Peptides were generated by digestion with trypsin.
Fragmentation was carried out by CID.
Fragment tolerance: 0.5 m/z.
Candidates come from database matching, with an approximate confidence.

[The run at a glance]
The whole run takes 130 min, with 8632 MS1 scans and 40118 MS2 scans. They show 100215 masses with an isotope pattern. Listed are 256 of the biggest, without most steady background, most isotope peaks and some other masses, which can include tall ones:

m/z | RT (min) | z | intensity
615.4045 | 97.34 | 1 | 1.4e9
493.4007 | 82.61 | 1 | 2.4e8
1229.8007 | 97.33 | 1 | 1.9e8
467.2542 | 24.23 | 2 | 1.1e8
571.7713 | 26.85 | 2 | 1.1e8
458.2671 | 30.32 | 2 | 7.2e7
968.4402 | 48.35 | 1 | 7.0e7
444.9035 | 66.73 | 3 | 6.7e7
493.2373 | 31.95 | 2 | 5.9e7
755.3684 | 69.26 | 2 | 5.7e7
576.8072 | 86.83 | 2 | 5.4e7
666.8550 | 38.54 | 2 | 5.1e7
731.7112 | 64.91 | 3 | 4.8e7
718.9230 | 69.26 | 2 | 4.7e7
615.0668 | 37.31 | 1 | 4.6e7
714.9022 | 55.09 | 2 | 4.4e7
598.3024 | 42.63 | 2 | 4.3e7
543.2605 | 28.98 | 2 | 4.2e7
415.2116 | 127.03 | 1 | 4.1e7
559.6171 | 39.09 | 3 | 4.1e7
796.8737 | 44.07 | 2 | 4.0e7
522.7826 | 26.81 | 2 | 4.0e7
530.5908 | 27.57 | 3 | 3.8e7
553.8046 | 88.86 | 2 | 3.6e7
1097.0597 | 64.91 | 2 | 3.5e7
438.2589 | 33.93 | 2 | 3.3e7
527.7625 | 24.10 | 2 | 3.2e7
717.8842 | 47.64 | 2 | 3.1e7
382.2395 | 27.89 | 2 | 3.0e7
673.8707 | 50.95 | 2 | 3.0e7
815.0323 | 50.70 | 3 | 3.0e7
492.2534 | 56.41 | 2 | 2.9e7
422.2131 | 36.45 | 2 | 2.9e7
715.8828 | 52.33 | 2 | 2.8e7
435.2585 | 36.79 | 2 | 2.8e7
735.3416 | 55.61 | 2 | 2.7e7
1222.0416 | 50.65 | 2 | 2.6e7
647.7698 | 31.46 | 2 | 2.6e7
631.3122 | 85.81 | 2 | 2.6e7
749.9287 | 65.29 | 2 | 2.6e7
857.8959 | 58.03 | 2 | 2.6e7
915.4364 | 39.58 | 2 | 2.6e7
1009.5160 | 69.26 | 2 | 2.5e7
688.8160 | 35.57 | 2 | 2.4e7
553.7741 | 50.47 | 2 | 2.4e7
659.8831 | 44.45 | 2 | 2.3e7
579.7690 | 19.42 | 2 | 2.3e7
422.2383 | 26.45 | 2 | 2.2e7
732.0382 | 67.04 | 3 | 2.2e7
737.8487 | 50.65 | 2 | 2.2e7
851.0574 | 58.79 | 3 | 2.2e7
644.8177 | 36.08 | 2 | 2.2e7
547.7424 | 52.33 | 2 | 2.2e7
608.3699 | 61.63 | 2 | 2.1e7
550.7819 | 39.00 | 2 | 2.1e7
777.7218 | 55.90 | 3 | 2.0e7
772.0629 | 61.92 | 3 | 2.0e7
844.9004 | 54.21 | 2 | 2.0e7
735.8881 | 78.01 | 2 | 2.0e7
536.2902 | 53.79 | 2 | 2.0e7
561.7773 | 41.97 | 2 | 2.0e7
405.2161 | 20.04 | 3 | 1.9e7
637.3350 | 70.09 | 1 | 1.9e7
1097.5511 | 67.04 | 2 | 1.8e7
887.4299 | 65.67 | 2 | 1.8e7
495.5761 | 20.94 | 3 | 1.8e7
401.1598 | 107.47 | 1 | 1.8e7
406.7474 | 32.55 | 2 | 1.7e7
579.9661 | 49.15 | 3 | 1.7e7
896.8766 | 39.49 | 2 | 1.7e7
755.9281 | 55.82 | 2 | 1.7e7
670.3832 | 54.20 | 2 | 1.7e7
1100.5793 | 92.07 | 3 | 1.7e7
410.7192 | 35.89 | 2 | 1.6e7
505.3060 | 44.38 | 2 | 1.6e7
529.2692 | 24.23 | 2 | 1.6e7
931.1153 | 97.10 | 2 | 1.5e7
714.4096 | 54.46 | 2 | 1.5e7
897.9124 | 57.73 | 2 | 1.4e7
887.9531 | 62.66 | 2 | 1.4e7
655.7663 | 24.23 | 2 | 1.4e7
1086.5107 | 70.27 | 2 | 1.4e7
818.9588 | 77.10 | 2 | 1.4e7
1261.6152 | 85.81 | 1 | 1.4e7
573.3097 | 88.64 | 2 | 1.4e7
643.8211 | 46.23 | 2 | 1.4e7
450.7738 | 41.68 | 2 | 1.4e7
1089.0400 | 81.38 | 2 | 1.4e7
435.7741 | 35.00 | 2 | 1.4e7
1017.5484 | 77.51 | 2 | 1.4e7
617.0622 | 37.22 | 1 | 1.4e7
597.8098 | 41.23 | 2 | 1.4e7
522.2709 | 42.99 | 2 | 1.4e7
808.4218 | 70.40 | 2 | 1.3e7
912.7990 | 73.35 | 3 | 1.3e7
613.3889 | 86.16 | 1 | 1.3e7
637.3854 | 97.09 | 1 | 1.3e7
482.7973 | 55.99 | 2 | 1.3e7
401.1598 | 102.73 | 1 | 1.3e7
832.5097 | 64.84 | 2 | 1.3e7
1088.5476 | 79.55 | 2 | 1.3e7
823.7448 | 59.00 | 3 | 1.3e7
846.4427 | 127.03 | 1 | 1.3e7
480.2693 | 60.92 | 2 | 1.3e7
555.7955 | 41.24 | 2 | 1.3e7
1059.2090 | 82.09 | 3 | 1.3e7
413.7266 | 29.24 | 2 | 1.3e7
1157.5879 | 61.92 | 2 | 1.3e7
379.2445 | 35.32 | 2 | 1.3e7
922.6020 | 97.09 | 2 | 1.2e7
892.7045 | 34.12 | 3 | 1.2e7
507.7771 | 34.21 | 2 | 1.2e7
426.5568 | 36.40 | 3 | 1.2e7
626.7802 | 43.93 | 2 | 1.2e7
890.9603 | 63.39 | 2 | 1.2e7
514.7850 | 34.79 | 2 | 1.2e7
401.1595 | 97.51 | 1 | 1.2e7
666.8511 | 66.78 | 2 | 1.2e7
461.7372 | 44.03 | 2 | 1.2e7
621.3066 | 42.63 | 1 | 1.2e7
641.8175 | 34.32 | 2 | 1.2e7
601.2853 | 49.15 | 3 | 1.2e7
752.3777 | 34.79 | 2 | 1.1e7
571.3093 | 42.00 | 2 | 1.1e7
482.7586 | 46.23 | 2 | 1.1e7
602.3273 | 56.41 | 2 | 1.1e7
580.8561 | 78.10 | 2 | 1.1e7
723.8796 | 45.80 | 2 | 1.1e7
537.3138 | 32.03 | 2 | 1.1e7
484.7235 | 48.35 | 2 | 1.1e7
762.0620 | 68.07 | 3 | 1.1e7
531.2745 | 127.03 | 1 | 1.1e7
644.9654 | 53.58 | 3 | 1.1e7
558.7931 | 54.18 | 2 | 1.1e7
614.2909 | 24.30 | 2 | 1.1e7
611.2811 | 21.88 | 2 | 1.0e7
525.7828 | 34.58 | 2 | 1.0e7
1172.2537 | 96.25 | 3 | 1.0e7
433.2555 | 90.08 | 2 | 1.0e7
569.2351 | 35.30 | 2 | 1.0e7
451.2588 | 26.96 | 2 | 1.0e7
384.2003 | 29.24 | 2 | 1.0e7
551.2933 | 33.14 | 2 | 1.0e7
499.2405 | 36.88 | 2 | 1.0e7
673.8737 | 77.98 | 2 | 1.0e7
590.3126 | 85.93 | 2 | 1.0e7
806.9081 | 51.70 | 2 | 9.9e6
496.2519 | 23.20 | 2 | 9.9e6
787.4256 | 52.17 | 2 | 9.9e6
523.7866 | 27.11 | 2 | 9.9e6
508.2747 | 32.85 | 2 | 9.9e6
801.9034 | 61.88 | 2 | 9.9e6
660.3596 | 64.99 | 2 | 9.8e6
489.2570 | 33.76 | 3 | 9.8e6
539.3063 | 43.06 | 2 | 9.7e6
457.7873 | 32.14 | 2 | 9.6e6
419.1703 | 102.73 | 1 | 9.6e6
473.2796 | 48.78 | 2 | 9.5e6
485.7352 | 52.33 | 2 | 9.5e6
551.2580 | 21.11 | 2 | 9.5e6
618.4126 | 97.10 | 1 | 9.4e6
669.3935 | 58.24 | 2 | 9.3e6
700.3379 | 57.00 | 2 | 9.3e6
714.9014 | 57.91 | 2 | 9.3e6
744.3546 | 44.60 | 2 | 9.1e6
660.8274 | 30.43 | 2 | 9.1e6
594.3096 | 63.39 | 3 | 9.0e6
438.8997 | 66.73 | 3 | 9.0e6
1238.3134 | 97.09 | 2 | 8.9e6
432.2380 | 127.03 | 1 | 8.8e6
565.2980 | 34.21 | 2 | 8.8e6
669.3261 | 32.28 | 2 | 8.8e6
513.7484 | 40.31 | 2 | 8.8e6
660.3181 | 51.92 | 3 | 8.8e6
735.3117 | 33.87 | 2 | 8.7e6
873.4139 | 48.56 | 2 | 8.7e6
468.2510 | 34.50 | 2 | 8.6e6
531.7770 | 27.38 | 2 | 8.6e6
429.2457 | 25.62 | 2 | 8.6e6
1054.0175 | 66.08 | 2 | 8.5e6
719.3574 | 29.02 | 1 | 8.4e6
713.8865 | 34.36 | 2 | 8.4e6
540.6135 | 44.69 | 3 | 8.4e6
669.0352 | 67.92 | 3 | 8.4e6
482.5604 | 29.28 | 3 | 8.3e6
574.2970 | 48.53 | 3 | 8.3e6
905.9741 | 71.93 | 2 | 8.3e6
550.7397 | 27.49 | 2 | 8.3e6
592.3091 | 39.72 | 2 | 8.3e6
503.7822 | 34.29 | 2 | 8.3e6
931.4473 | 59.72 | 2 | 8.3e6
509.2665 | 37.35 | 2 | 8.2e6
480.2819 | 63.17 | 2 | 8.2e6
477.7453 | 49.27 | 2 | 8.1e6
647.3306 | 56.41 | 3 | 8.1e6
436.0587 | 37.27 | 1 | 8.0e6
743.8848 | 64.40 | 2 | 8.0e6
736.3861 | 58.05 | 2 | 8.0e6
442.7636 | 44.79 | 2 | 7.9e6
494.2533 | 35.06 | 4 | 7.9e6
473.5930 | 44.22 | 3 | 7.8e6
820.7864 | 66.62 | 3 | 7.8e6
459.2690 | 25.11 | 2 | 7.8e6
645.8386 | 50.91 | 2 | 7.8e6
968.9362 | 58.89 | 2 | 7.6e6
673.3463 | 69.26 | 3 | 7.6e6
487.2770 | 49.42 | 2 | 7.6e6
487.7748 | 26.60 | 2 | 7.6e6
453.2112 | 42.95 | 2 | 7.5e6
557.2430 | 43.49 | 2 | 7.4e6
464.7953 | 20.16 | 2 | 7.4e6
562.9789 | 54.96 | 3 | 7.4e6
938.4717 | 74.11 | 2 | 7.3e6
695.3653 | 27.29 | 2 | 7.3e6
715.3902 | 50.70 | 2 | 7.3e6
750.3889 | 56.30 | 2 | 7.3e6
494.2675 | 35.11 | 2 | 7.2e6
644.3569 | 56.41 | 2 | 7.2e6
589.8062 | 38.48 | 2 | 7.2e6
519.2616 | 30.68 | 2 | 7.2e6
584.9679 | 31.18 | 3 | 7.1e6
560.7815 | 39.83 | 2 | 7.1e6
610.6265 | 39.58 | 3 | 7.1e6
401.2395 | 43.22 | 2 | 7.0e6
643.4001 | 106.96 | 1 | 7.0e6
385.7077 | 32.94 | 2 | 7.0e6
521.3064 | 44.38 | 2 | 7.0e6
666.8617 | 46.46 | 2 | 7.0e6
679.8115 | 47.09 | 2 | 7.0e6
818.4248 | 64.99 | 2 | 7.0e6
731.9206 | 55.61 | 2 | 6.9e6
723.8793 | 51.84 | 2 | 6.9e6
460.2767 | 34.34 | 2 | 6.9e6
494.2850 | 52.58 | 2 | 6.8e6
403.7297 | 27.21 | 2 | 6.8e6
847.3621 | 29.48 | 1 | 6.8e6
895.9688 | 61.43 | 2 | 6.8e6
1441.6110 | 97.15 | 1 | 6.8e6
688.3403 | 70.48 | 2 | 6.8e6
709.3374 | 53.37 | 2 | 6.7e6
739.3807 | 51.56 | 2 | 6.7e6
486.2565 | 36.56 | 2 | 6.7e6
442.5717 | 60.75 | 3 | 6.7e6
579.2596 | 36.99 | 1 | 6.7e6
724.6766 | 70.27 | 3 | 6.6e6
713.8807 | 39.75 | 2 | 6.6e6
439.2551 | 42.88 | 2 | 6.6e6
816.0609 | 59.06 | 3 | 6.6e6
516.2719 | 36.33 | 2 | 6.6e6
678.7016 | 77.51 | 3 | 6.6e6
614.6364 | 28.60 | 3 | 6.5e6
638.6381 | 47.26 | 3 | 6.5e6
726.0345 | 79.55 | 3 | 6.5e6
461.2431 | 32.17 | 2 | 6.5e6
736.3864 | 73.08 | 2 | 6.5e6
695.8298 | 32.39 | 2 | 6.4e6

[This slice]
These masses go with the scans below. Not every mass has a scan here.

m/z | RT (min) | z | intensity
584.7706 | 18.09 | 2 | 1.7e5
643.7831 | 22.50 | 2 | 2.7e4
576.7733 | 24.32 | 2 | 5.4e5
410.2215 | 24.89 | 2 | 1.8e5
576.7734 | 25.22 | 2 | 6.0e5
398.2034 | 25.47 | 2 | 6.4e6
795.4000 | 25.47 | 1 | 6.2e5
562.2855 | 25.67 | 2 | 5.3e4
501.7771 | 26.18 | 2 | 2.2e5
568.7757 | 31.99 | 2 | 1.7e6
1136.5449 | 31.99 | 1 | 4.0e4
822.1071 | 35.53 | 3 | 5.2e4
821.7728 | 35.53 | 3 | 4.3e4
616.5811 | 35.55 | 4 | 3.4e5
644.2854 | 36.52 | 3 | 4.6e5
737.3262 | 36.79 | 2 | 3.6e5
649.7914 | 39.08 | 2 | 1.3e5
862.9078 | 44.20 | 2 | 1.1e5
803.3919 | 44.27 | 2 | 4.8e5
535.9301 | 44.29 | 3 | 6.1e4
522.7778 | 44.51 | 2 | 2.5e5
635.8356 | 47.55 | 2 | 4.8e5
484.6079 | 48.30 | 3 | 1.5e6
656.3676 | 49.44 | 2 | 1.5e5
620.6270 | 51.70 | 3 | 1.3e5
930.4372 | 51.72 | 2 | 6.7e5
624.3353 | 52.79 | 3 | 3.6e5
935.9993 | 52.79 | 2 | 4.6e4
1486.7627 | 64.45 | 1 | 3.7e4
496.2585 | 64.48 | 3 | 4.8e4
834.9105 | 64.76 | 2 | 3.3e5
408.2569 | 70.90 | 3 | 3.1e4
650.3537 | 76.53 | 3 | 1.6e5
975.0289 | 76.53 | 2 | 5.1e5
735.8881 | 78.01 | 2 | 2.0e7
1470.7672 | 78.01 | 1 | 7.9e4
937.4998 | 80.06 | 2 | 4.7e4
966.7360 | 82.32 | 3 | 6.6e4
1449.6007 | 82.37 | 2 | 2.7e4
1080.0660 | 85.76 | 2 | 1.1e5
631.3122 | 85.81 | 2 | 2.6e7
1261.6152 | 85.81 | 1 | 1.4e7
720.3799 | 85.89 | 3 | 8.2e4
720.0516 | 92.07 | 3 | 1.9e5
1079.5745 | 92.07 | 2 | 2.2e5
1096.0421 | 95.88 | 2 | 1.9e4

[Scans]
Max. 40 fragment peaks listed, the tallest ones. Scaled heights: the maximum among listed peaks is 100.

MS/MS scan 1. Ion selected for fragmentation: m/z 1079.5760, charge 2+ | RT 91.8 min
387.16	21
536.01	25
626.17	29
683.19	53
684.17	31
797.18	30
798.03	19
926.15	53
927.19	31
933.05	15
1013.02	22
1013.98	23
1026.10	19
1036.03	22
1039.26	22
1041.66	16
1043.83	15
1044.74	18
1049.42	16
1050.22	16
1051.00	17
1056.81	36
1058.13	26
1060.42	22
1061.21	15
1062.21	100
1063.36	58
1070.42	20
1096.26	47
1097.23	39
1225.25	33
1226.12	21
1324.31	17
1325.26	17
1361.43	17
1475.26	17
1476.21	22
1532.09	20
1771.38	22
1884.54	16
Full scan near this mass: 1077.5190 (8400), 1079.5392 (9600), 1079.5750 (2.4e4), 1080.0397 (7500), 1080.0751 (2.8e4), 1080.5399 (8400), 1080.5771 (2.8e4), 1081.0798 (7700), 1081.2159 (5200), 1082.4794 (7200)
Suggested sequence: ITYVEDIVEGLENGPAALVR (confidence 99%)
Ions assigned: 387.16 y3+, 626.17 y6+, 683.19 y7+, 797.18 y8+, 798.03 y8+ isotope, 926.15 y9+, 927.19 y9+ isotope, 933.05 b8+, 1013.98 y19-H2O++, 1039.26 y10+, 1062.21 b9+, 1063.36 b9+ isotope, 1070.42 parent-H2O++, 1096.26 y11+, 1097.23 y11+ isotope, 1225.25 y12+, 1226.12 y12+ isotope, 1324.31 y13+, 1325.26 y13+ isotope, 1361.43 b12+, 1475.26 b13+, 1771.38 b17+, 1884.54 b18+

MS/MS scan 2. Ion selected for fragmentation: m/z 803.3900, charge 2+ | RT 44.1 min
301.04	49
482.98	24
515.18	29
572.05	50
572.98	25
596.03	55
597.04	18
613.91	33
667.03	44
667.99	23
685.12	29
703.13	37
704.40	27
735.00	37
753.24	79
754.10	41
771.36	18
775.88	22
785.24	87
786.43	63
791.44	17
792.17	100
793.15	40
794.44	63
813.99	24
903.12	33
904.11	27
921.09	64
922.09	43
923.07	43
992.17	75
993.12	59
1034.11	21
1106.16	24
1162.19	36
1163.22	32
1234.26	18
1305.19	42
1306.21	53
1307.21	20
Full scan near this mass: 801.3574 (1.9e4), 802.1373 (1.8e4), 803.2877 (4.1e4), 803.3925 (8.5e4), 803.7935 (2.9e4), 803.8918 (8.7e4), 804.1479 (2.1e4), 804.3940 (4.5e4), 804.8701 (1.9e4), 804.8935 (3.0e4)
Suggested sequence: EATAAGLAEGYGDVGPK (confidence 99%)
Ions assigned: 301.04 y3+, 482.98 b6-H2O+, 515.18 y5+, 572.05 y6+, 572.98 y6+ isotope, 596.03 b7-H2O+, 597.04 b7-H2O+ isotope, 613.91 b7+, 667.03 b8-H2O+, 667.99 b8-H2O+ isotope, 685.12 b8+, 703.13 y15++, 735.00 y7+, 792.17 y8+, 793.15 y8+ isotope, 794.44 parent-H2O++, 813.99 b9+, 921.09 y9+, 922.09 y9+ isotope, 992.17 y10+, 993.12 y10+ isotope, 1034.11 b11+, 1162.19 y12+, 1163.22 y12+ isotope, 1305.19 b14+

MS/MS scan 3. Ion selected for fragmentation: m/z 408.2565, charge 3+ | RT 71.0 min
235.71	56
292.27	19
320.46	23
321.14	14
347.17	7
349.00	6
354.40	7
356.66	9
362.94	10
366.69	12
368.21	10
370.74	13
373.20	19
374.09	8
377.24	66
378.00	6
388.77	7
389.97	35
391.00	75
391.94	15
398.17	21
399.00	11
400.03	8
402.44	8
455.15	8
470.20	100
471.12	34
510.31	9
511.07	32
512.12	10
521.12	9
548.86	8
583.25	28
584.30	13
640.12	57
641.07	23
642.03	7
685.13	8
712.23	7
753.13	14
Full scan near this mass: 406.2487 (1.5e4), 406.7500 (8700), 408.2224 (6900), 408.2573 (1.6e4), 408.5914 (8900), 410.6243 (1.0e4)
Suggested sequence: IFHELLLPLK (confidence 50%)
Ions assigned: 235.71 y4++, 292.27 y5++, 320.46 b5++, 349.00 y6++, 368.21 b6-H2O++, 370.74 y9+++, 377.24 b6++, 398.17 b3+, 402.44 parent-H2O+++, 470.20 y4+, 471.12 y4+ isotope, 583.25 y5+, 584.30 y5+ isotope, 640.12 b5+, 641.07 b5+ isotope, 753.13 b6+

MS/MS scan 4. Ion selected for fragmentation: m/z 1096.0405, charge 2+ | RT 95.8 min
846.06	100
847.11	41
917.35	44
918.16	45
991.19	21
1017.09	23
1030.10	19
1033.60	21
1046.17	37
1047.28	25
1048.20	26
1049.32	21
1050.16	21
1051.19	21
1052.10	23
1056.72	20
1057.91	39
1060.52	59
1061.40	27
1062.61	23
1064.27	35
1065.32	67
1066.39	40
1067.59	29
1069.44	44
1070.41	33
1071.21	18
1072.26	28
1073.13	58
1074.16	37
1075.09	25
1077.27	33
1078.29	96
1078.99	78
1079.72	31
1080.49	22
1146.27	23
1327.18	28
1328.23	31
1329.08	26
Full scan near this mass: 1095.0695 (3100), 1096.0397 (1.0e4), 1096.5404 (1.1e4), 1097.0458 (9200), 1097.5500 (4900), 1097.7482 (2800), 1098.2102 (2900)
Suggested sequence: (-17.03)-QVFPPVFEFASISSQNADPK (confidence 90%)
Ions assigned: 846.06 y8+, 847.11 y8+ isotope, 917.35 y17++, 1046.17 y10+, 1047.28 y10+ isotope

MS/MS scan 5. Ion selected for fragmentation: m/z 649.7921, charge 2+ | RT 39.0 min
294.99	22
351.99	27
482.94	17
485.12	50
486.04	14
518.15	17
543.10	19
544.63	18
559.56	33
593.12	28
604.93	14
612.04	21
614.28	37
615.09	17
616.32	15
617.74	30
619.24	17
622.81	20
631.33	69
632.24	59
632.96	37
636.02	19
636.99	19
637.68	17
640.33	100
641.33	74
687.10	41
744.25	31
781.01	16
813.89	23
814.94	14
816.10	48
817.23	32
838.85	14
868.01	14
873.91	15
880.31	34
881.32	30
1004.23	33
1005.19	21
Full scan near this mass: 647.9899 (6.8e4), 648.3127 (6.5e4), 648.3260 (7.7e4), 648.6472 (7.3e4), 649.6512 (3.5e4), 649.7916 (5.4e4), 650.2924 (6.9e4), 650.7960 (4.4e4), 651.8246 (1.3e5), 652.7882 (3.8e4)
Suggested sequence: M(+15.99)FGMESDPAAVK (confidence 90%)
Ions assigned: 294.99 b2+, 351.99 b3+, 482.94 b4+, 485.12 y5+, 486.04 y5+ isotope, 612.04 b5+, 640.33 parent-H2O++, 687.10 y7+, 813.89 b7+, 814.94 b7+ isotope, 816.10 y8+, 817.23 y8+ isotope, 1004.23 y10+, 1005.19 y10+ isotope

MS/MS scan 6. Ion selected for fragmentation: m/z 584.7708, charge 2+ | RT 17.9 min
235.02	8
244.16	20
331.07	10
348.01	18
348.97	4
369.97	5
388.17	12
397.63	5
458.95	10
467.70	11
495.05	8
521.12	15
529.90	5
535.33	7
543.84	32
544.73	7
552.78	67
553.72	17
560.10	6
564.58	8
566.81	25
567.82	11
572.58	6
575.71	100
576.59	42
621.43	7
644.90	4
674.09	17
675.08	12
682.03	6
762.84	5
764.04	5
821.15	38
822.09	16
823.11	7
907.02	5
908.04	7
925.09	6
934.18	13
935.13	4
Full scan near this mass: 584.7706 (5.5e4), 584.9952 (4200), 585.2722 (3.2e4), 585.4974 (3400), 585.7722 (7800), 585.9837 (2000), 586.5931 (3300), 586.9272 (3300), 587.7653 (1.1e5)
Suggested sequence: M(+15.99)SIM(+15.99)NTAGSPK (confidence 99%)
Ions assigned: 235.02 b2+, 244.16 y2+, 331.07 y3+, 348.01 b3+, 369.97 y4-H2O+, 388.17 y4+, 458.95 y5+, 467.70 y9++, 495.05 b4+, 560.10 y6+, 575.71 parent-H2O++, 674.09 y7+, 764.04 b7-NH3+, 821.15 y8+, 822.09 y8+ isotope, 925.09 b9+, 934.18 y9+, 935.13 y9+ isotope

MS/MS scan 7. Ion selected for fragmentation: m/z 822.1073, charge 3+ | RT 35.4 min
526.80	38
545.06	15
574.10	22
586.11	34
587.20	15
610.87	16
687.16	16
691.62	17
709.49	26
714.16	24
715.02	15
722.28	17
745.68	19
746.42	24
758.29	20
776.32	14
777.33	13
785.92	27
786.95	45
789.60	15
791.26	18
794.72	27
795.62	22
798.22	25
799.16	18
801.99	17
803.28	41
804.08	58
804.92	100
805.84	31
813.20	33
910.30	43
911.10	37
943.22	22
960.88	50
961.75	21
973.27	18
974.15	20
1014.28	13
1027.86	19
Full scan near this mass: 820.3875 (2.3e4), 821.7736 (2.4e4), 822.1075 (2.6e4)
Suggested sequence: VENTVTPKPDNPVVC(+57.02)VKPVTNR as its M+1 isotope (confidence 90%)
Ions assigned: 586.11 y5+, 587.20 y5+ isotope, 691.62 y12++, 714.16 y6+, 745.68 b14++ or y20+++, 798.22 y14++, 813.20 y7+, 910.30 y16++, 960.88 y17++, 973.27 y8+

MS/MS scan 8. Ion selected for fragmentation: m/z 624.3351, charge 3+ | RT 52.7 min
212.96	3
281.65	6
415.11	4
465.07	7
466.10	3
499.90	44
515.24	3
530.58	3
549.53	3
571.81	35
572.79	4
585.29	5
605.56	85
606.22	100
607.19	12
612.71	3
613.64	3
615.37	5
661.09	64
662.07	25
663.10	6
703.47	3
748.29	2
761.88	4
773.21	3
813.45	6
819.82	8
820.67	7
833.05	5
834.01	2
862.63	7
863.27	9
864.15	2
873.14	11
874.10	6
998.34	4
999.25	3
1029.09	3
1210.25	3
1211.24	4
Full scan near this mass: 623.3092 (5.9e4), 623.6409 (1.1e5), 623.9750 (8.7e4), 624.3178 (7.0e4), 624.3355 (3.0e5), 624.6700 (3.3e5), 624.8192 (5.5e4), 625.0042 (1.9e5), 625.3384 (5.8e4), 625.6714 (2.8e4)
Suggested sequence: HVEVPVPDPQADEVLVK (confidence 99%)
Ions assigned: 281.65 b5++, 465.07 b4+, 466.10 b4+ isotope, 499.90 y9++, 549.53 b10++, 585.29 b11++, 606.22 y11++, 661.09 b6+, 662.07 b6+ isotope, 773.21 y7+, 813.45 b15++, 863.27 b16++, 873.14 b8+, 874.10 b8+ isotope, 998.34 y9+, 999.25 y9+ isotope, 1210.25 y11+

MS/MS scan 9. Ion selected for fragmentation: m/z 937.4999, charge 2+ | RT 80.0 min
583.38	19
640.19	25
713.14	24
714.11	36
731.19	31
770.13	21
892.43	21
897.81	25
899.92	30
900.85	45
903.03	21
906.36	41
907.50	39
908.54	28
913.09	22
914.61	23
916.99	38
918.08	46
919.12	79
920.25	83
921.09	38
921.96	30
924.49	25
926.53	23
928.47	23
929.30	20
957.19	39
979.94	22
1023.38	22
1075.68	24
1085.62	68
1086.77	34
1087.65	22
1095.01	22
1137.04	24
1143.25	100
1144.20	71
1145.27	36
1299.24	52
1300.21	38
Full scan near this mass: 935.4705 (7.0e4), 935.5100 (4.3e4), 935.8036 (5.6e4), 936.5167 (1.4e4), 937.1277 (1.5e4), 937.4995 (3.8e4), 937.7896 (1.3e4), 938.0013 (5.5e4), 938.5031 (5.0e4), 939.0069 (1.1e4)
Suggested sequence: NFSLLGVGEGDDSPLLLK (confidence 90%)
Ions assigned: 713.14 b7-H2O+, 714.11 b7-NH3+, 731.19 b7+, 770.13 b8-H2O+, 916.99 b9+, 928.47 parent-H2O++, 957.19 y9+, 1143.25 y11+, 1144.20 y11+ isotope, 1299.24 y13+, 1300.21 y13+ isotope

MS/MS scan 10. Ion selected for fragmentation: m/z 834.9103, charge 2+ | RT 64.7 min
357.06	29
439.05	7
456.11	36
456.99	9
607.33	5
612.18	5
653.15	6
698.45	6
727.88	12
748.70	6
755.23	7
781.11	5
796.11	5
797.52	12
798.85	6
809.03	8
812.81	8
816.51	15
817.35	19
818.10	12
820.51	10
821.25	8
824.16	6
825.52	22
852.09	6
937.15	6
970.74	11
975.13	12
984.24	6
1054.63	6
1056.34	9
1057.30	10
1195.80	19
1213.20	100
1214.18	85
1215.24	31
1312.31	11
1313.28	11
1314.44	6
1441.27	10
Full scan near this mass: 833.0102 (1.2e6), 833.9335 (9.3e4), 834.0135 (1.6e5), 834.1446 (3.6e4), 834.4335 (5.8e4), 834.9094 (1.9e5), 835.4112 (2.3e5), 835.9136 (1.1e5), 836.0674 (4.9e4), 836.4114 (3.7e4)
Suggested sequence: unassigned

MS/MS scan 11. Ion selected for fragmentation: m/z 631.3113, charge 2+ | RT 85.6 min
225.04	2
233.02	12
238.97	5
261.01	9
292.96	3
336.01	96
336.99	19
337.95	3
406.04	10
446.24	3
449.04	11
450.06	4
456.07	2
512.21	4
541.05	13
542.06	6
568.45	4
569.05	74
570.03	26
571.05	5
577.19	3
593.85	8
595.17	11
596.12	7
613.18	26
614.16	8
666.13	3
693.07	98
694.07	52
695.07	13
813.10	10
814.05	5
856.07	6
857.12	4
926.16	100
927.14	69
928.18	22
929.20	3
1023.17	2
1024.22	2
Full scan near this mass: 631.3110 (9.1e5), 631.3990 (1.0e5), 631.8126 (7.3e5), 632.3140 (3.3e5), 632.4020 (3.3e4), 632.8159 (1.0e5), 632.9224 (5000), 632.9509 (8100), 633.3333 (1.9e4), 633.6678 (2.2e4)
Suggested sequence: YELYPFIPYG (confidence 99%)
Ions assigned: 238.97 y2+, 292.96 b2+, 336.01 y3+, 406.04 b3+, 449.04 y4+, 450.06 y4+ isotope, 541.05 a4+, 569.05 b4+, 570.03 b4+ isotope, 666.13 b5+, 693.07 y6+, 694.07 y6+ isotope, 813.10 b6+, 814.05 b6+ isotope, 926.16 b7+, 927.14 b7+ isotope

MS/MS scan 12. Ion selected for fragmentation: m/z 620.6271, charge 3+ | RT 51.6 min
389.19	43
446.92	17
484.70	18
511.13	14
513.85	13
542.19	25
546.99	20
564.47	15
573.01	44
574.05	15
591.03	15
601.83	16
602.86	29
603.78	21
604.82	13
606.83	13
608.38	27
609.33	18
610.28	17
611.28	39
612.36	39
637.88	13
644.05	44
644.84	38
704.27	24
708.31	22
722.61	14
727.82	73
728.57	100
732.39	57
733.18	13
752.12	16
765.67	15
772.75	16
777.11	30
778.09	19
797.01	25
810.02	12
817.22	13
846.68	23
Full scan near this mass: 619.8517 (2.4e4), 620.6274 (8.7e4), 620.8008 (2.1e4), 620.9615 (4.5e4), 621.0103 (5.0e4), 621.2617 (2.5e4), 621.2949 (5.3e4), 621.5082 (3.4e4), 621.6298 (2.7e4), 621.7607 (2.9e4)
Suggested sequence: SDIEQGPQIDPEQFEK (confidence 90%)
Ions assigned: 389.19 y6++, 484.70 b9++, 542.19 b10++, 573.01 b5+, 574.05 b5+ isotope, 644.05 y11++, 708.31 y12++, 772.75 y13++, 777.11 y6+, 778.09 y6+ isotope

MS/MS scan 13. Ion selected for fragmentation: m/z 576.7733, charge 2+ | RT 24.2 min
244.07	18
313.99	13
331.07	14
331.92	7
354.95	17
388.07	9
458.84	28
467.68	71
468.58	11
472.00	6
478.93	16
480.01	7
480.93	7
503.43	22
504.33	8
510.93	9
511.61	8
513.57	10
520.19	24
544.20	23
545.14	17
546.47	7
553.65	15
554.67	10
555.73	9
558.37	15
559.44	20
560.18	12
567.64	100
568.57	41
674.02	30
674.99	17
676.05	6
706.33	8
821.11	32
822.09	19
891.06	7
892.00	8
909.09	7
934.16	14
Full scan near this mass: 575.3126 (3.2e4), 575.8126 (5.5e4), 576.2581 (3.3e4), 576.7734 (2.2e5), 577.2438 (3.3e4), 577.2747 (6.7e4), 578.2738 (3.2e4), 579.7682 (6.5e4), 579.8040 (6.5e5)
Against scan 6, the neutral mass is about 16.00 Da lighter. The peaks in common include that scan's y3+, y4+, y5+, y6+, y7+, y8+, y9+ and y9++. Moved by the same mass: scan 6's b4+ to 478.93, b9+ to 909.09.
Suggested sequence: MSIM(+15.99)NTAGSPK (confidence 99%)
Ions assigned: 244.07 y2+, 313.99 b3-H2O+ or y3-NH3+, 331.07 y3+, 388.07 y4+, 458.84 y5+, 467.68 y9++, 478.93 b4+, 510.93 y10++, 560.18 y6+, 567.64 parent-H2O++, 674.02 y7+, 674.99 y7+ isotope, 821.11 y8+, 891.06 b9-H2O+, 892.00 b9-NH3+, 909.09 b9+, 934.16 y9+

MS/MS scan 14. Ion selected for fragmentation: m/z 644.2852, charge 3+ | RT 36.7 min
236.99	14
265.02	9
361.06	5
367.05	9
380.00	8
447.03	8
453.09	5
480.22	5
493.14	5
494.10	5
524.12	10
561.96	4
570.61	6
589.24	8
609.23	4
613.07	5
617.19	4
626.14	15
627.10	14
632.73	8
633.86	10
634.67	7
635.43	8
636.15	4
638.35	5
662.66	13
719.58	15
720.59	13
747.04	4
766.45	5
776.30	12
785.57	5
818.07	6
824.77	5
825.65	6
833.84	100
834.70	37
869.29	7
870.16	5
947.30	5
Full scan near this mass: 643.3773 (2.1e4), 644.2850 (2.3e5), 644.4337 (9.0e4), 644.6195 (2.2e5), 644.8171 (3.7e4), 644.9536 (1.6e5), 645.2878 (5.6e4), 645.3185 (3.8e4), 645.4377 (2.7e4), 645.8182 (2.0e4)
Suggested sequence: TYDLNFKEENN(+0.98)DGSQR (confidence 50%); TYDLNFKEEN(+0.98)NDGSQR (confidence 40%)
Localization is not certain.
Ions assigned for the first candidate: 236.99 a2+, 265.02 b2+, 380.00 b3+, 447.03 y4+, 493.14 b4+, 570.61 b9++, 589.24 y10++ or b5-H2O+, 638.35 parent-H2O+++, 662.66 y11++, 719.58 y12++, 776.30 y13++, 833.84 y14++

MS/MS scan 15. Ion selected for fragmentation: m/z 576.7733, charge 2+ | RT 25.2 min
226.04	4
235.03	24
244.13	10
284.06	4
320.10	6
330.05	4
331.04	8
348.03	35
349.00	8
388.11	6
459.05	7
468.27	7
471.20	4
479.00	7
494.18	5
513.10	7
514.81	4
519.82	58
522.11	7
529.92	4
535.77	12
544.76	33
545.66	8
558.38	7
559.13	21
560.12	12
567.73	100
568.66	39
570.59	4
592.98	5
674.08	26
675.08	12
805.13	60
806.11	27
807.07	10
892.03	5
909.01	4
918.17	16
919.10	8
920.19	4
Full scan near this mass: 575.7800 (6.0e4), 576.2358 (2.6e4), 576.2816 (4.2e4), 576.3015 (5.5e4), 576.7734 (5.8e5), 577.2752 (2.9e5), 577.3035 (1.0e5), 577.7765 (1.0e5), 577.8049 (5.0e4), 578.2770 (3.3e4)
The same precursor as scan 13. A modification may sit on another residue here, which would move the fragments between the two sites. Recurring here: that scan's b4+, y2+, y3+, y4+, y5+ and y7+.
Suggested sequence: M(+15.99)SIMNTAGSPK (confidence 99%)
Ions assigned: 226.04 y2-H2O+, 235.03 b2+, 244.13 y2+, 320.10 a3+, 330.05 b3-H2O+, 331.04 y3+, 348.03 b3+, 388.11 y4+, 459.05 y5+, 479.00 b4+, 567.73 parent-H2O++, 592.98 b5+, 674.08 y7+, 675.08 y7+ isotope, 805.13 y8+, 806.11 y8+ isotope, 918.17 y9+, 919.10 y9+ isotope

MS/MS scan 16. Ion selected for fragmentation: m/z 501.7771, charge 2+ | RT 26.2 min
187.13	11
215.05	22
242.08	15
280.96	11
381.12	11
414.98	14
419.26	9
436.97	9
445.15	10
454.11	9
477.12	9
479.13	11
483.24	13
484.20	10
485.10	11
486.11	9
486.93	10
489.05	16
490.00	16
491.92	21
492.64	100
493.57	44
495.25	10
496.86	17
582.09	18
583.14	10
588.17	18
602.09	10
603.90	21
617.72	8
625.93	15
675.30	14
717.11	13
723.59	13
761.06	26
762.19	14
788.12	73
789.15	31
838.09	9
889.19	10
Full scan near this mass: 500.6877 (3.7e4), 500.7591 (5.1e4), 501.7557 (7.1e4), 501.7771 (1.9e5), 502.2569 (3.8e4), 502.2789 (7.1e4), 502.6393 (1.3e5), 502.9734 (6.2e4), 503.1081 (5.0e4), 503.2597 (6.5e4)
Suggested sequence: ITAEVENVK (confidence 75%)
Ions assigned: 187.13 a2+, 215.05 b2+, 414.98 b4+, 445.15 y8++, 489.05 y4+, 492.64 parent-H2O++, 588.17 y5+, 717.11 y6+, 788.12 y7+, 789.15 y7+ isotope, 838.09 b8-H2O+, 889.19 y8+

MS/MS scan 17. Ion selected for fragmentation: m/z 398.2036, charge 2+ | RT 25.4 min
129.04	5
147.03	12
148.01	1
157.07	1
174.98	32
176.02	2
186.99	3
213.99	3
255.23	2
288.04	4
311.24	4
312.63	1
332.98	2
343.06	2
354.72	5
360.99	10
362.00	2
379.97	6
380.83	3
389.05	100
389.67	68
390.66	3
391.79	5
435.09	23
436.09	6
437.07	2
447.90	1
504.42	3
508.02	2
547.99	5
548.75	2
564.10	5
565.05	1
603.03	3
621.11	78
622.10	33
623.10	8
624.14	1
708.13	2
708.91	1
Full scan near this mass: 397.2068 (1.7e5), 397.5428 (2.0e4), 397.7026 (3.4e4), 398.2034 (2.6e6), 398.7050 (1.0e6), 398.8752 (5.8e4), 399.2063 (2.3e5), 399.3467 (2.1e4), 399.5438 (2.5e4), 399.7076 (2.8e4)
Suggested sequence: SSGEFLR (confidence 99%)
Ions assigned: 147.03 a2+, 174.98 y1+, 213.99 b3-H2O+, 288.04 y2+, 354.72 y6++, 360.99 b4+, 362.00 b4+ isotope, 389.05 parent-H2O++, 435.09 y3+, 436.09 y3+ isotope, 508.02 b5+, 564.10 y4+, 565.05 y4+ isotope, 621.11 y5+ or b6+, 708.13 y6+

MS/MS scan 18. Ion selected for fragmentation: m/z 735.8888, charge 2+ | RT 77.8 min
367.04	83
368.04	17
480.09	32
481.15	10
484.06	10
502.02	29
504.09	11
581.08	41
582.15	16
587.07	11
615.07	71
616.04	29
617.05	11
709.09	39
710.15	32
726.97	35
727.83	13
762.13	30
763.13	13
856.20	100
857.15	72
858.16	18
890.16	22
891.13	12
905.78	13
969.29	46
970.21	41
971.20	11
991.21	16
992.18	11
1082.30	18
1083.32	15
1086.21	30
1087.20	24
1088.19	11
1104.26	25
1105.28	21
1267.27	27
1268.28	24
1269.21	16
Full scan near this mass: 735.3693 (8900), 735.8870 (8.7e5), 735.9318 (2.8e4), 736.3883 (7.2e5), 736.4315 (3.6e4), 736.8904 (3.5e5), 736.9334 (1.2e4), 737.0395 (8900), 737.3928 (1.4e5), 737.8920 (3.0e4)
Suggested sequence: AGMELLFQTIYGK (confidence 99%)
Ions assigned: 367.04 y3+, 368.04 y3+ isotope, 480.09 y4+, 481.15 y4+ isotope, 484.06 b5-H2O+, 502.02 b5+, 581.08 y5+, 582.15 y5+ isotope, 587.07 a6+, 615.07 b6+, 616.04 b6+ isotope, 709.09 y6+, 726.97 parent-H2O++, 762.13 b7+, 763.13 b7+ isotope, 856.20 y7+, 890.16 b8+, 891.13 b8+ isotope, 969.29 y8+, 991.21 b9+, 992.18 b9+ isotope, 1082.30 y9+, 1083.32 y9+ isotope, 1104.26 b10+, 1105.28 b10+ isotope, 1267.27 b11+, 1268.28 b11+ isotope

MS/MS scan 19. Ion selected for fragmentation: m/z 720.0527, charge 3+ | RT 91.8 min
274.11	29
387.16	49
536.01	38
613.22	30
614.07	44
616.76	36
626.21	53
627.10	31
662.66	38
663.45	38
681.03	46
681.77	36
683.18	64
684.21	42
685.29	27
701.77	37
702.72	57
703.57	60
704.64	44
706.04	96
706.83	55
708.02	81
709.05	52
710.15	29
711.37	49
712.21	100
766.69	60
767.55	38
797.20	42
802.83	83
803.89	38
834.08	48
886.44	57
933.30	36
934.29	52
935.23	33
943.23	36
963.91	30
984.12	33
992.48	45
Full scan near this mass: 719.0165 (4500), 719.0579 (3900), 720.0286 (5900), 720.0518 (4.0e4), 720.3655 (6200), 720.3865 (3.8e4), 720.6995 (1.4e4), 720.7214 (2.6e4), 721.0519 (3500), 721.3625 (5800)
The same neutral mass as scan 1, in a different charge state and at about the same time. The peaks in common include scan 1's b8+, y3+, y6+, y7+ and y8+.
Suggested sequence: ITYVEDIVEGLENGPAALVR (confidence 90%)
Ions assigned: 274.11 y2+, 387.16 y3+, 613.22 y12++, 616.76 b11++, 626.21 y6+, 662.66 y13++, 681.03 b12++, 683.18 y7+, 766.69 b14++, 797.20 y8+, 834.08 b7+, 886.44 b17++, 933.30 b8+, 943.23 b18++, 992.48 b19++

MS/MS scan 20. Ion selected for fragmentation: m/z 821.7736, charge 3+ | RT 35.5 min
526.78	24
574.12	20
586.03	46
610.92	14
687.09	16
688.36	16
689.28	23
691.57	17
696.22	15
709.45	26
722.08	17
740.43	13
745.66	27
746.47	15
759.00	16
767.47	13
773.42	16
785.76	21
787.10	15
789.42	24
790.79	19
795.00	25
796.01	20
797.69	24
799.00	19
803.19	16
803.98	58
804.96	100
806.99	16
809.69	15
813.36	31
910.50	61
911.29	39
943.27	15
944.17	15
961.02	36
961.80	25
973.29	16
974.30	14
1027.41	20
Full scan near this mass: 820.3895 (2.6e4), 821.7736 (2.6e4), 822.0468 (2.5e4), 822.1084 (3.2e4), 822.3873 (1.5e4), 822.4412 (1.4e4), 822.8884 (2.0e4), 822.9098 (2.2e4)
Suggested sequence: VENTVTPKPDNPVVC(+57.02)VKPVTNR (confidence 85%)
Ions assigned: 586.03 y5+, 813.36 y7+, 910.50 y16++, 961.02 y17++

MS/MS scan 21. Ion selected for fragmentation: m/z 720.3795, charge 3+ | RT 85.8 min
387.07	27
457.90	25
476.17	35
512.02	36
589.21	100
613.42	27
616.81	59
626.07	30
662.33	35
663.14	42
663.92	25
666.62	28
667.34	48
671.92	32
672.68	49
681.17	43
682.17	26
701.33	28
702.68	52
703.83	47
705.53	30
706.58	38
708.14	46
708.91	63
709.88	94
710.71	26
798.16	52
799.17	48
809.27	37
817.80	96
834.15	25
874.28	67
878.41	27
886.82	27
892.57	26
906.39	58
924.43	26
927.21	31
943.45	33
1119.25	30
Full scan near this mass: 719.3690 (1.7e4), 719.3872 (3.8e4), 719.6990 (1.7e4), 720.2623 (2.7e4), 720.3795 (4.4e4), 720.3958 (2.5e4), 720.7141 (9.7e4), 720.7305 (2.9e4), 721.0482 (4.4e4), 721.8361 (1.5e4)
Relative to scan 19, the neutral mass is about 0.98 Da heavier. Shared peaks include scan 19's b11++, b12++, b17++, b18++, y3+, y6+, y12++ and y13++.
Suggested sequence: ITYVEDIVEGLEN(+0.98)GPAALVR (confidence 85%)
Ions assigned: 387.07 y3+, 457.90 y4+, 613.42 y12++, 616.81 b11++, 626.07 y6+, 663.14 y13++, 681.17 b12++, 798.16 y8+, 834.15 b7+, 886.82 b17++, 927.21 y9+, 943.45 b18++, 1119.25 b10+

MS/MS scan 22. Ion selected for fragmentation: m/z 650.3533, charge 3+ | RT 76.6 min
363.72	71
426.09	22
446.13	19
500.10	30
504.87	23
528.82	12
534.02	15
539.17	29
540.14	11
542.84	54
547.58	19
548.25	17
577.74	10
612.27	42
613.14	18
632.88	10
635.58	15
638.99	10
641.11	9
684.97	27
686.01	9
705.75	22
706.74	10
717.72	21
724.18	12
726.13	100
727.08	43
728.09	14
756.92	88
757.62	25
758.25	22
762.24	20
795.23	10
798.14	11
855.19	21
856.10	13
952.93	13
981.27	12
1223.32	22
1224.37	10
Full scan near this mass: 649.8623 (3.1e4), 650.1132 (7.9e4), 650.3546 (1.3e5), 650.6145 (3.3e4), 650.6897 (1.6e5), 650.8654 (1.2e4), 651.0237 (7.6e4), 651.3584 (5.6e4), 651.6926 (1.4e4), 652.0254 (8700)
Suggested sequence: LNVVLGGAAWLEPEPIDR (confidence 90%)
Ions assigned: 363.72 y6++, 426.09 b4+, 500.10 y4+, 539.17 b5+, 540.14 b5+ isotope, 547.58 b11++, 577.74 y9++, 612.27 b12++, 705.75 y13++, 724.18 b8+, 726.13 y6+, 727.08 y6+ isotope, 762.24 y14++, 795.23 b9+, 855.19 y7+, 856.10 y7+ isotope, 981.27 b10+

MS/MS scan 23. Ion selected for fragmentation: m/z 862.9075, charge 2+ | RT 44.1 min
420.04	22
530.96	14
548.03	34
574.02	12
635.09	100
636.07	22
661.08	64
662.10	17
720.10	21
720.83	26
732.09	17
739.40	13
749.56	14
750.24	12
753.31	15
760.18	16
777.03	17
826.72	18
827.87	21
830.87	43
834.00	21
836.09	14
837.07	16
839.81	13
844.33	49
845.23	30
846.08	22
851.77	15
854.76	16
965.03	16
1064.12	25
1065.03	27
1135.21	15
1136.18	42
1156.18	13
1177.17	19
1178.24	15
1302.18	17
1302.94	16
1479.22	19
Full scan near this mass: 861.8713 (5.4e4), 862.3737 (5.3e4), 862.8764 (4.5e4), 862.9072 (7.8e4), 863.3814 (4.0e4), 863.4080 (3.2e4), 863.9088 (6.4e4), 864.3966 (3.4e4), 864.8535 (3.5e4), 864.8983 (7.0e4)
Suggested sequence: VM(+15.99)VEDDM(+15.99)LVIQGESK (confidence 90%)
Ions assigned: 420.04 y4+, 530.96 y5-NH3+, 548.03 y5+, 661.08 y6+, 662.10 y6+ isotope, 760.18 y7+, 834.00 b7-H2O+, 965.03 b8+, 1064.12 b9+, 1135.21 y10+, 1177.17 b10+, 1178.24 b10+ isotope

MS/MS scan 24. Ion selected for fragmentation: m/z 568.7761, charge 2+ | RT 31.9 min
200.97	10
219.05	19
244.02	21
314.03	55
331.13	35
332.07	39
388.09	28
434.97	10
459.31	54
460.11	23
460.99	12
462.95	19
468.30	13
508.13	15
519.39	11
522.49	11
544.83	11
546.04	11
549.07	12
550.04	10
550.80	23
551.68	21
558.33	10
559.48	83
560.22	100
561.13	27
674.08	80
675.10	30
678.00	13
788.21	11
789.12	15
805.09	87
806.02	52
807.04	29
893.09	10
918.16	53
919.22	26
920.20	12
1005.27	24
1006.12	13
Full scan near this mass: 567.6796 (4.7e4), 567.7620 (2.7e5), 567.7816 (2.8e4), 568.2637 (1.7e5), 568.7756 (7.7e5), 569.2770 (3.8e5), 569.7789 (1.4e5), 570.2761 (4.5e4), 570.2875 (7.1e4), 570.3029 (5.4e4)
Relative to scan 13, this peptide measures about 15.99 Da lighter. Shared peaks include scan 13's y2+, y3+, y4+, y5+, y6+ and y7+. Moved by the same mass: that scan's b4+ to 462.95, b9+ to 893.09, y8+ to 805.09, y9+ to 918.16.
Suggested sequence: MSIMNTAGSPK (confidence 99%)
Ions assigned: 200.97 b2-H2O+, 219.05 b2+, 244.02 y2+, 314.03 b3-H2O+, 331.13 y3+, 332.07 b3+, 388.09 y4+, 434.97 a4+, 459.31 y5+, 460.11 y5+ isotope, 462.95 b4+, 559.48 parent-H2O++, 560.22 y6+, 561.13 y6+ isotope, 674.08 y7+, 675.10 y7+ isotope, 678.00 b6+, 788.21 b8-H2O+ or y8-NH3+, 789.12 b8-NH3+, 805.09 y8+, 806.02 y8+ isotope, 893.09 b9+, 918.16 y9+, 919.22 y9+ isotope, 1005.27 y10+, 1006.12 y10+ isotope

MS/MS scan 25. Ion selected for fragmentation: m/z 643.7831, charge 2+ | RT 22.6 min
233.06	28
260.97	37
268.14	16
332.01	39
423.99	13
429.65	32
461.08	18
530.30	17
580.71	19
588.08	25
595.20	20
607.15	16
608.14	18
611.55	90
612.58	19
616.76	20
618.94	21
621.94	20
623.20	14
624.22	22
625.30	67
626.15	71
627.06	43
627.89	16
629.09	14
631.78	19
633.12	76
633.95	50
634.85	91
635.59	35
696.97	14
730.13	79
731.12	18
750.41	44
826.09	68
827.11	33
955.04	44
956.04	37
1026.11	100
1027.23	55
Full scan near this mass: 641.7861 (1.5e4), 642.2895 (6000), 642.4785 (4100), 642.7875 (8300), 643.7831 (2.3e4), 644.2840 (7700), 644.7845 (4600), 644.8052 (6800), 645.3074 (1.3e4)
Suggested sequence: M(+15.99)IAEGESEYNK (confidence 95%)
Ions assigned: 233.06 a2+, 260.97 y2+ or b2+, 332.01 b3+, 423.99 y3+, 461.08 b4+, 634.85 parent-H2O++, 826.09 y7+, 827.11 y7+ isotope, 955.04 y8+, 1026.11 y9+, 1027.23 y9+ isotope

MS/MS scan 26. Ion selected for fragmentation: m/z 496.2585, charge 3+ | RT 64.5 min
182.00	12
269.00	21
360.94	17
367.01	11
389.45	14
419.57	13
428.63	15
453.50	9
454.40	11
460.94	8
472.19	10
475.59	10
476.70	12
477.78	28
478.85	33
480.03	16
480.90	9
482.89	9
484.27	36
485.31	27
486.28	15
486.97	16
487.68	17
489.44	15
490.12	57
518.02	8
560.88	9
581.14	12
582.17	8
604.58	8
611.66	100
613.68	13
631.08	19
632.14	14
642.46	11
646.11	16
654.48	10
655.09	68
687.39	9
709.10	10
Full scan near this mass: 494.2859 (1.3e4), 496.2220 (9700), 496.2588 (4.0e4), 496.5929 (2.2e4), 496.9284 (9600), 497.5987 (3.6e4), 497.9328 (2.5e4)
Against scan 18, the neutral mass is about 15.99 Da heavier. The peaks in common include scan 18's y3+, y5+ and y6+. Shifted by that mass: that scan's b5+ to 518.02, b6+ to 631.08.
Suggested sequence: AGM(+15.99)ELLFQTIYGK (confidence 99%)
Ions assigned: 367.01 y3+, 389.45 b7++, 428.63 y7++, 453.50 b8++, 490.12 parent-H2O+++, 518.02 b5+, 560.88 b10++, 581.14 y5+, 631.08 b6+, 642.46 b11++, 709.10 y6+

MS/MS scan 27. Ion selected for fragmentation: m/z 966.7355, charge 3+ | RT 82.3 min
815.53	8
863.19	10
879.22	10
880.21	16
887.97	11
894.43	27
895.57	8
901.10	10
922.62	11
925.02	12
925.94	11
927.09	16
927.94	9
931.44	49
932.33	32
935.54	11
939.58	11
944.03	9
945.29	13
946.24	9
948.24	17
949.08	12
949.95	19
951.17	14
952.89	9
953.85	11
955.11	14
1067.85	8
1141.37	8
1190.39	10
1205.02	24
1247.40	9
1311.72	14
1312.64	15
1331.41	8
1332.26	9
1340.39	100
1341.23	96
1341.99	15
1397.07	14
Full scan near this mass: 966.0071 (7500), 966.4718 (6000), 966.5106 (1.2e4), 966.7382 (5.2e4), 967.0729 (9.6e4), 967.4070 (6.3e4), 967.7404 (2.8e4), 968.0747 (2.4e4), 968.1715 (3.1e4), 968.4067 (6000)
Suggested sequence: NEELAANYLLDHMDEFDNEDDEGLS (confidence 90%)
Ions assigned: 815.53 b14++, 880.21 b15++, 1067.85 b18++, 1190.39 b20++, 1247.40 b21++, 1340.39 b23++, 1397.07 b24++

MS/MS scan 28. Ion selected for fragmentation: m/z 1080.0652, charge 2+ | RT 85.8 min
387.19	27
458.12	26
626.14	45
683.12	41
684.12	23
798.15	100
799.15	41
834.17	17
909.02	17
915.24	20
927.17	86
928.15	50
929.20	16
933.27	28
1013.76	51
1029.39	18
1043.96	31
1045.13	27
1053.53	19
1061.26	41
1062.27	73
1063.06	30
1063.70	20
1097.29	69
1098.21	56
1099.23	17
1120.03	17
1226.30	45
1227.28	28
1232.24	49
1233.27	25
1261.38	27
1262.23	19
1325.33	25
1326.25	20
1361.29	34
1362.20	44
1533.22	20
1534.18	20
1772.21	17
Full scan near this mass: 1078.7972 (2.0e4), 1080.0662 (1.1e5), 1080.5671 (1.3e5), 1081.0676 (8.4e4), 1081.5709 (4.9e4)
Same neutral mass as scan 21, in a different charge state and at about the same time. Shared peaks include scan 21's b7+, y3+, y4+, y6+, y8+ and y9+.
Suggested sequence: ITYVEDIVEGLEN(+0.98)GPAALVR (confidence 98%)
Ions assigned: 387.19 y3+, 458.12 y4+, 626.14 y6+, 683.12 y7+, 684.12 y7+ isotope, 798.15 y8+, 799.15 y8+ isotope, 834.17 b7+, 915.24 b8-H2O+, 927.17 y9+, 928.15 y9+ isotope, 933.27 b8+, 1062.27 b9+, 1097.29 y11+, 1098.21 y11+ isotope, 1226.30 y12+, 1227.28 y12+ isotope, 1232.24 b11+, 1233.27 b11+ isotope, 1325.33 y13+, 1326.25 y13+ isotope, 1361.29 b12+

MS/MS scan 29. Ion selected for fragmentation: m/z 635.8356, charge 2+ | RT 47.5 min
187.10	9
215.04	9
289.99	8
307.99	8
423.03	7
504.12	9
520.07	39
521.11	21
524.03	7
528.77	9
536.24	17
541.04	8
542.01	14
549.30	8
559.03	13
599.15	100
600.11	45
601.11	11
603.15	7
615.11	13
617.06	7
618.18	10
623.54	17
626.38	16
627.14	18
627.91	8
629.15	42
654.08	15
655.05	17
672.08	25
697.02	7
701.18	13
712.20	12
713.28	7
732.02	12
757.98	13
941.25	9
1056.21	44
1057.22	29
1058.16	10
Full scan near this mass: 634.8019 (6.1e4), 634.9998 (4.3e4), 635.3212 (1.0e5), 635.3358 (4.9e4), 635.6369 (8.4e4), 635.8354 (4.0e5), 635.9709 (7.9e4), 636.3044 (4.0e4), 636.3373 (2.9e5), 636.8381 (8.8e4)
Suggested sequence: TIDNDIPVIDR (confidence 99%)
Ions assigned: 215.04 b2+, 289.99 y2+, 528.77 y9++, 541.04 b5-H2O+, 542.01 b5-NH3+, 559.03 b5+, 599.15 y5+, 600.11 y5+ isotope, 654.08 b6-H2O+, 655.05 b6-NH3+, 672.08 b6+, 712.20 y6+, 713.28 y6+ isotope, 941.25 y8+, 1056.21 y9+, 1057.22 y9+ isotope

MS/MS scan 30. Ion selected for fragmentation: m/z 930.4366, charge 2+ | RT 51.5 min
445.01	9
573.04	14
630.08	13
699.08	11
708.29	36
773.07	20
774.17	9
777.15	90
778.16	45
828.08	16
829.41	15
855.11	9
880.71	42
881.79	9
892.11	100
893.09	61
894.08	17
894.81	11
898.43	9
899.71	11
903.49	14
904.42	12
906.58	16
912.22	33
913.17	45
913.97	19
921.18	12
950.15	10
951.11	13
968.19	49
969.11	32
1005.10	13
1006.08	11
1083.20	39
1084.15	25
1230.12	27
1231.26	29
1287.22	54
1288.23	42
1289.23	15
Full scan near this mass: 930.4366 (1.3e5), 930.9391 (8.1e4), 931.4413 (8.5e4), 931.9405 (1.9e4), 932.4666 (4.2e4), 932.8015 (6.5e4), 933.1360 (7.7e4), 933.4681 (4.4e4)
Same neutral mass as scan 12, in a different charge state and at about the same time. The peaks in common include scan 12's b5+, y6+, y12++ and y13++.
Suggested sequence: SDIEQGPQIDPEQFEK (confidence 99%)
Ions assigned: 445.01 b4+, 573.04 b5+, 630.08 b6+, 699.08 a7+, 708.29 y12++, 773.07 y13++, 777.15 y6+, 778.16 y6+ isotope, 829.41 y14++, 855.11 b8+, 892.11 y7+, 893.09 y7+ isotope, 921.18 parent-H2O++, 950.15 b9-H2O+, 951.11 b9-NH3+, 968.19 b9+, 969.11 b9+ isotope, 1005.10 y8+, 1083.20 b10+, 1084.15 b10+ isotope, 1287.22 y11+, 1288.23 y11+ isotope

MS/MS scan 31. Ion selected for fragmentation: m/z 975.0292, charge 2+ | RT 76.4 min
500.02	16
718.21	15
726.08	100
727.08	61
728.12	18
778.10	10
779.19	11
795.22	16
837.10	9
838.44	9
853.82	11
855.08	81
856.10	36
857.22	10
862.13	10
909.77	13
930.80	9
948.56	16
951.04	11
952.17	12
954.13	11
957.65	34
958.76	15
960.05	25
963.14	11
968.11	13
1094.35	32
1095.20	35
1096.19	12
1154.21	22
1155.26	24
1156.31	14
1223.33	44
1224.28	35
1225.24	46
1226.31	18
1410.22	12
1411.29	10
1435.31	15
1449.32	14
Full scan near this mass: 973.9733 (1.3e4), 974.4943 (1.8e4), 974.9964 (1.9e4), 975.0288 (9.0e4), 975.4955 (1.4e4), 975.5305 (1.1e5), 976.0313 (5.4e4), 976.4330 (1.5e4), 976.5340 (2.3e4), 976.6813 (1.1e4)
Same neutral mass as scan 22, in a different charge state and at about the same time. Shared peaks include that scan's b9+, y4+, y6+ and y7+.
Suggested sequence: LNVVLGGAAWLEPEPIDR (confidence 90%)
Ions assigned: 500.02 y4+, 726.08 y6+, 727.08 y6+ isotope, 778.10 b9-NH3+, 795.22 b9+, 837.10 y7-H2O+, 855.08 y7+, 856.10 y7+ isotope, 963.14 b10-H2O+, 968.11 y8+, 1094.35 b11+, 1154.21 y9+, 1223.33 b12+, 1224.28 b12+ isotope, 1225.24 y10+, 1226.31 y10+ isotope, 1410.22 y13+, 1411.29 y13+ isotope, 1449.32 b14+

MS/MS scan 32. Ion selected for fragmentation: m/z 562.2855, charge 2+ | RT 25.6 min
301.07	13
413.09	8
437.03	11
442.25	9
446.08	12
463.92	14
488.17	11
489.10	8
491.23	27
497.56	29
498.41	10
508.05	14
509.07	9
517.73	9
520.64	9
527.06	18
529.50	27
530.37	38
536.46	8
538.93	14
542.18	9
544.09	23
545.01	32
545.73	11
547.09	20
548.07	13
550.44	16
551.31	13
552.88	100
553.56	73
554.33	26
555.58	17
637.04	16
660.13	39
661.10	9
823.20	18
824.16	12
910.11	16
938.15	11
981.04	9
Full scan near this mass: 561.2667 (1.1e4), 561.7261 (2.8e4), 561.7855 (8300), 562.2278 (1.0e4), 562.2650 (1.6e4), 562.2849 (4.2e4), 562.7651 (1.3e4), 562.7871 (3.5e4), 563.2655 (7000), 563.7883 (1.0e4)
Suggested sequence: AAASYTPSVEK (confidence 90%)
Ions assigned: 301.07 b4+, 446.08 b5-H2O+, 463.92 b5+, 491.23 y9++, 547.09 b6-H2O+, 552.88 parent-H2O++, 660.13 y6+, 661.10 y6+ isotope, 823.20 y7+, 824.16 y7+ isotope, 910.11 y8+

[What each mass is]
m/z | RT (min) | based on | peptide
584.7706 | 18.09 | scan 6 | M(+15.99)SIM(+15.99)NTAGSPK
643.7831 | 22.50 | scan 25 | M(+15.99)IAEGESEYNK
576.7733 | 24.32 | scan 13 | MSIM(+15.99)NTAGSPK
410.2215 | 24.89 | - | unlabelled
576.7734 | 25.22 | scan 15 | M(+15.99)SIMNTAGSPK
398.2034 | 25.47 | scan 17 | SSGEFLR
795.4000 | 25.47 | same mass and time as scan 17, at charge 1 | SSGEFLR
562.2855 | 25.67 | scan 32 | AAASYTPSVEK
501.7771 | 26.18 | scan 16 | ITAEVENVK (uncertain)
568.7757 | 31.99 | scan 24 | MSIMNTAGSPK
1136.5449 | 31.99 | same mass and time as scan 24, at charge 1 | MSIMNTAGSPK
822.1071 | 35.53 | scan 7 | VENTVTPKPDNPVVC(+57.02)VKPVTNR as its M+1 isotope
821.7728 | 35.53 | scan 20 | VENTVTPKPDNPVVC(+57.02)VKPVTNR
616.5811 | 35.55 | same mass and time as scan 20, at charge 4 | VENTVTPKPDNPVVC(+57.02)VKPVTNR
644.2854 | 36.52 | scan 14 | TYDLNFKEENN(+0.98)DGSQR (site uncertain)
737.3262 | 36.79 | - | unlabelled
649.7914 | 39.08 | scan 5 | M(+15.99)FGMESDPAAVK
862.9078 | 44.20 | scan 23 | VM(+15.99)VEDDM(+15.99)LVIQGESK
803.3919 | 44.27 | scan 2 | EATAAGLAEGYGDVGPK
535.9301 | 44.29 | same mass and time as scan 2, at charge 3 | EATAAGLAEGYGDVGPK
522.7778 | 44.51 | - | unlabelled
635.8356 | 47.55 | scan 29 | TIDNDIPVIDR
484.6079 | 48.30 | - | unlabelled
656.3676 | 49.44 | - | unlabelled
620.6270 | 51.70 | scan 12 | SDIEQGPQIDPEQFEK
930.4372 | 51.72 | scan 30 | SDIEQGPQIDPEQFEK
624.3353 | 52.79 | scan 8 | HVEVPVPDPQADEVLVK
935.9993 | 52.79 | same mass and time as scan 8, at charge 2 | HVEVPVPDPQADEVLVK
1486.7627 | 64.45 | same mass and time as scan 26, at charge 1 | AGM(+15.99)ELLFQTIYGK
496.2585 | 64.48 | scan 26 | AGM(+15.99)ELLFQTIYGK
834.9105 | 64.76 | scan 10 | unlabelled
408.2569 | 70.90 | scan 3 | IFHELLLPLK (uncertain)
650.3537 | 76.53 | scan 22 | LNVVLGGAAWLEPEPIDR
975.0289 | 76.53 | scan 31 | LNVVLGGAAWLEPEPIDR
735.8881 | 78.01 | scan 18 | AGMELLFQTIYGK
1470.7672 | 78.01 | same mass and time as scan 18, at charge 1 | AGMELLFQTIYGK
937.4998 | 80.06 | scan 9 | NFSLLGVGEGDDSPLLLK
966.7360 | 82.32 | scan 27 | NEELAANYLLDHMDEFDNEDDEGLS
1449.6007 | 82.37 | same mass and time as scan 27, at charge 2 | NEELAANYLLDHMDEFDNEDDEGLS
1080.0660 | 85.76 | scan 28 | ITYVEDIVEGLEN(+0.98)GPAALVR
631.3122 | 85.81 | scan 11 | YELYPFIPYG
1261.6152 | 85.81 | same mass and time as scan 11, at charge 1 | YELYPFIPYG
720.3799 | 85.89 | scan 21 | ITYVEDIVEGLEN(+0.98)GPAALVR
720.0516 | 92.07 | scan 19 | ITYVEDIVEGLENGPAALVR
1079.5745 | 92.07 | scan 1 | ITYVEDIVEGLENGPAALVR
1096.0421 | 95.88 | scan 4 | (-17.03)-QVFPPVFEFASISSQNADPK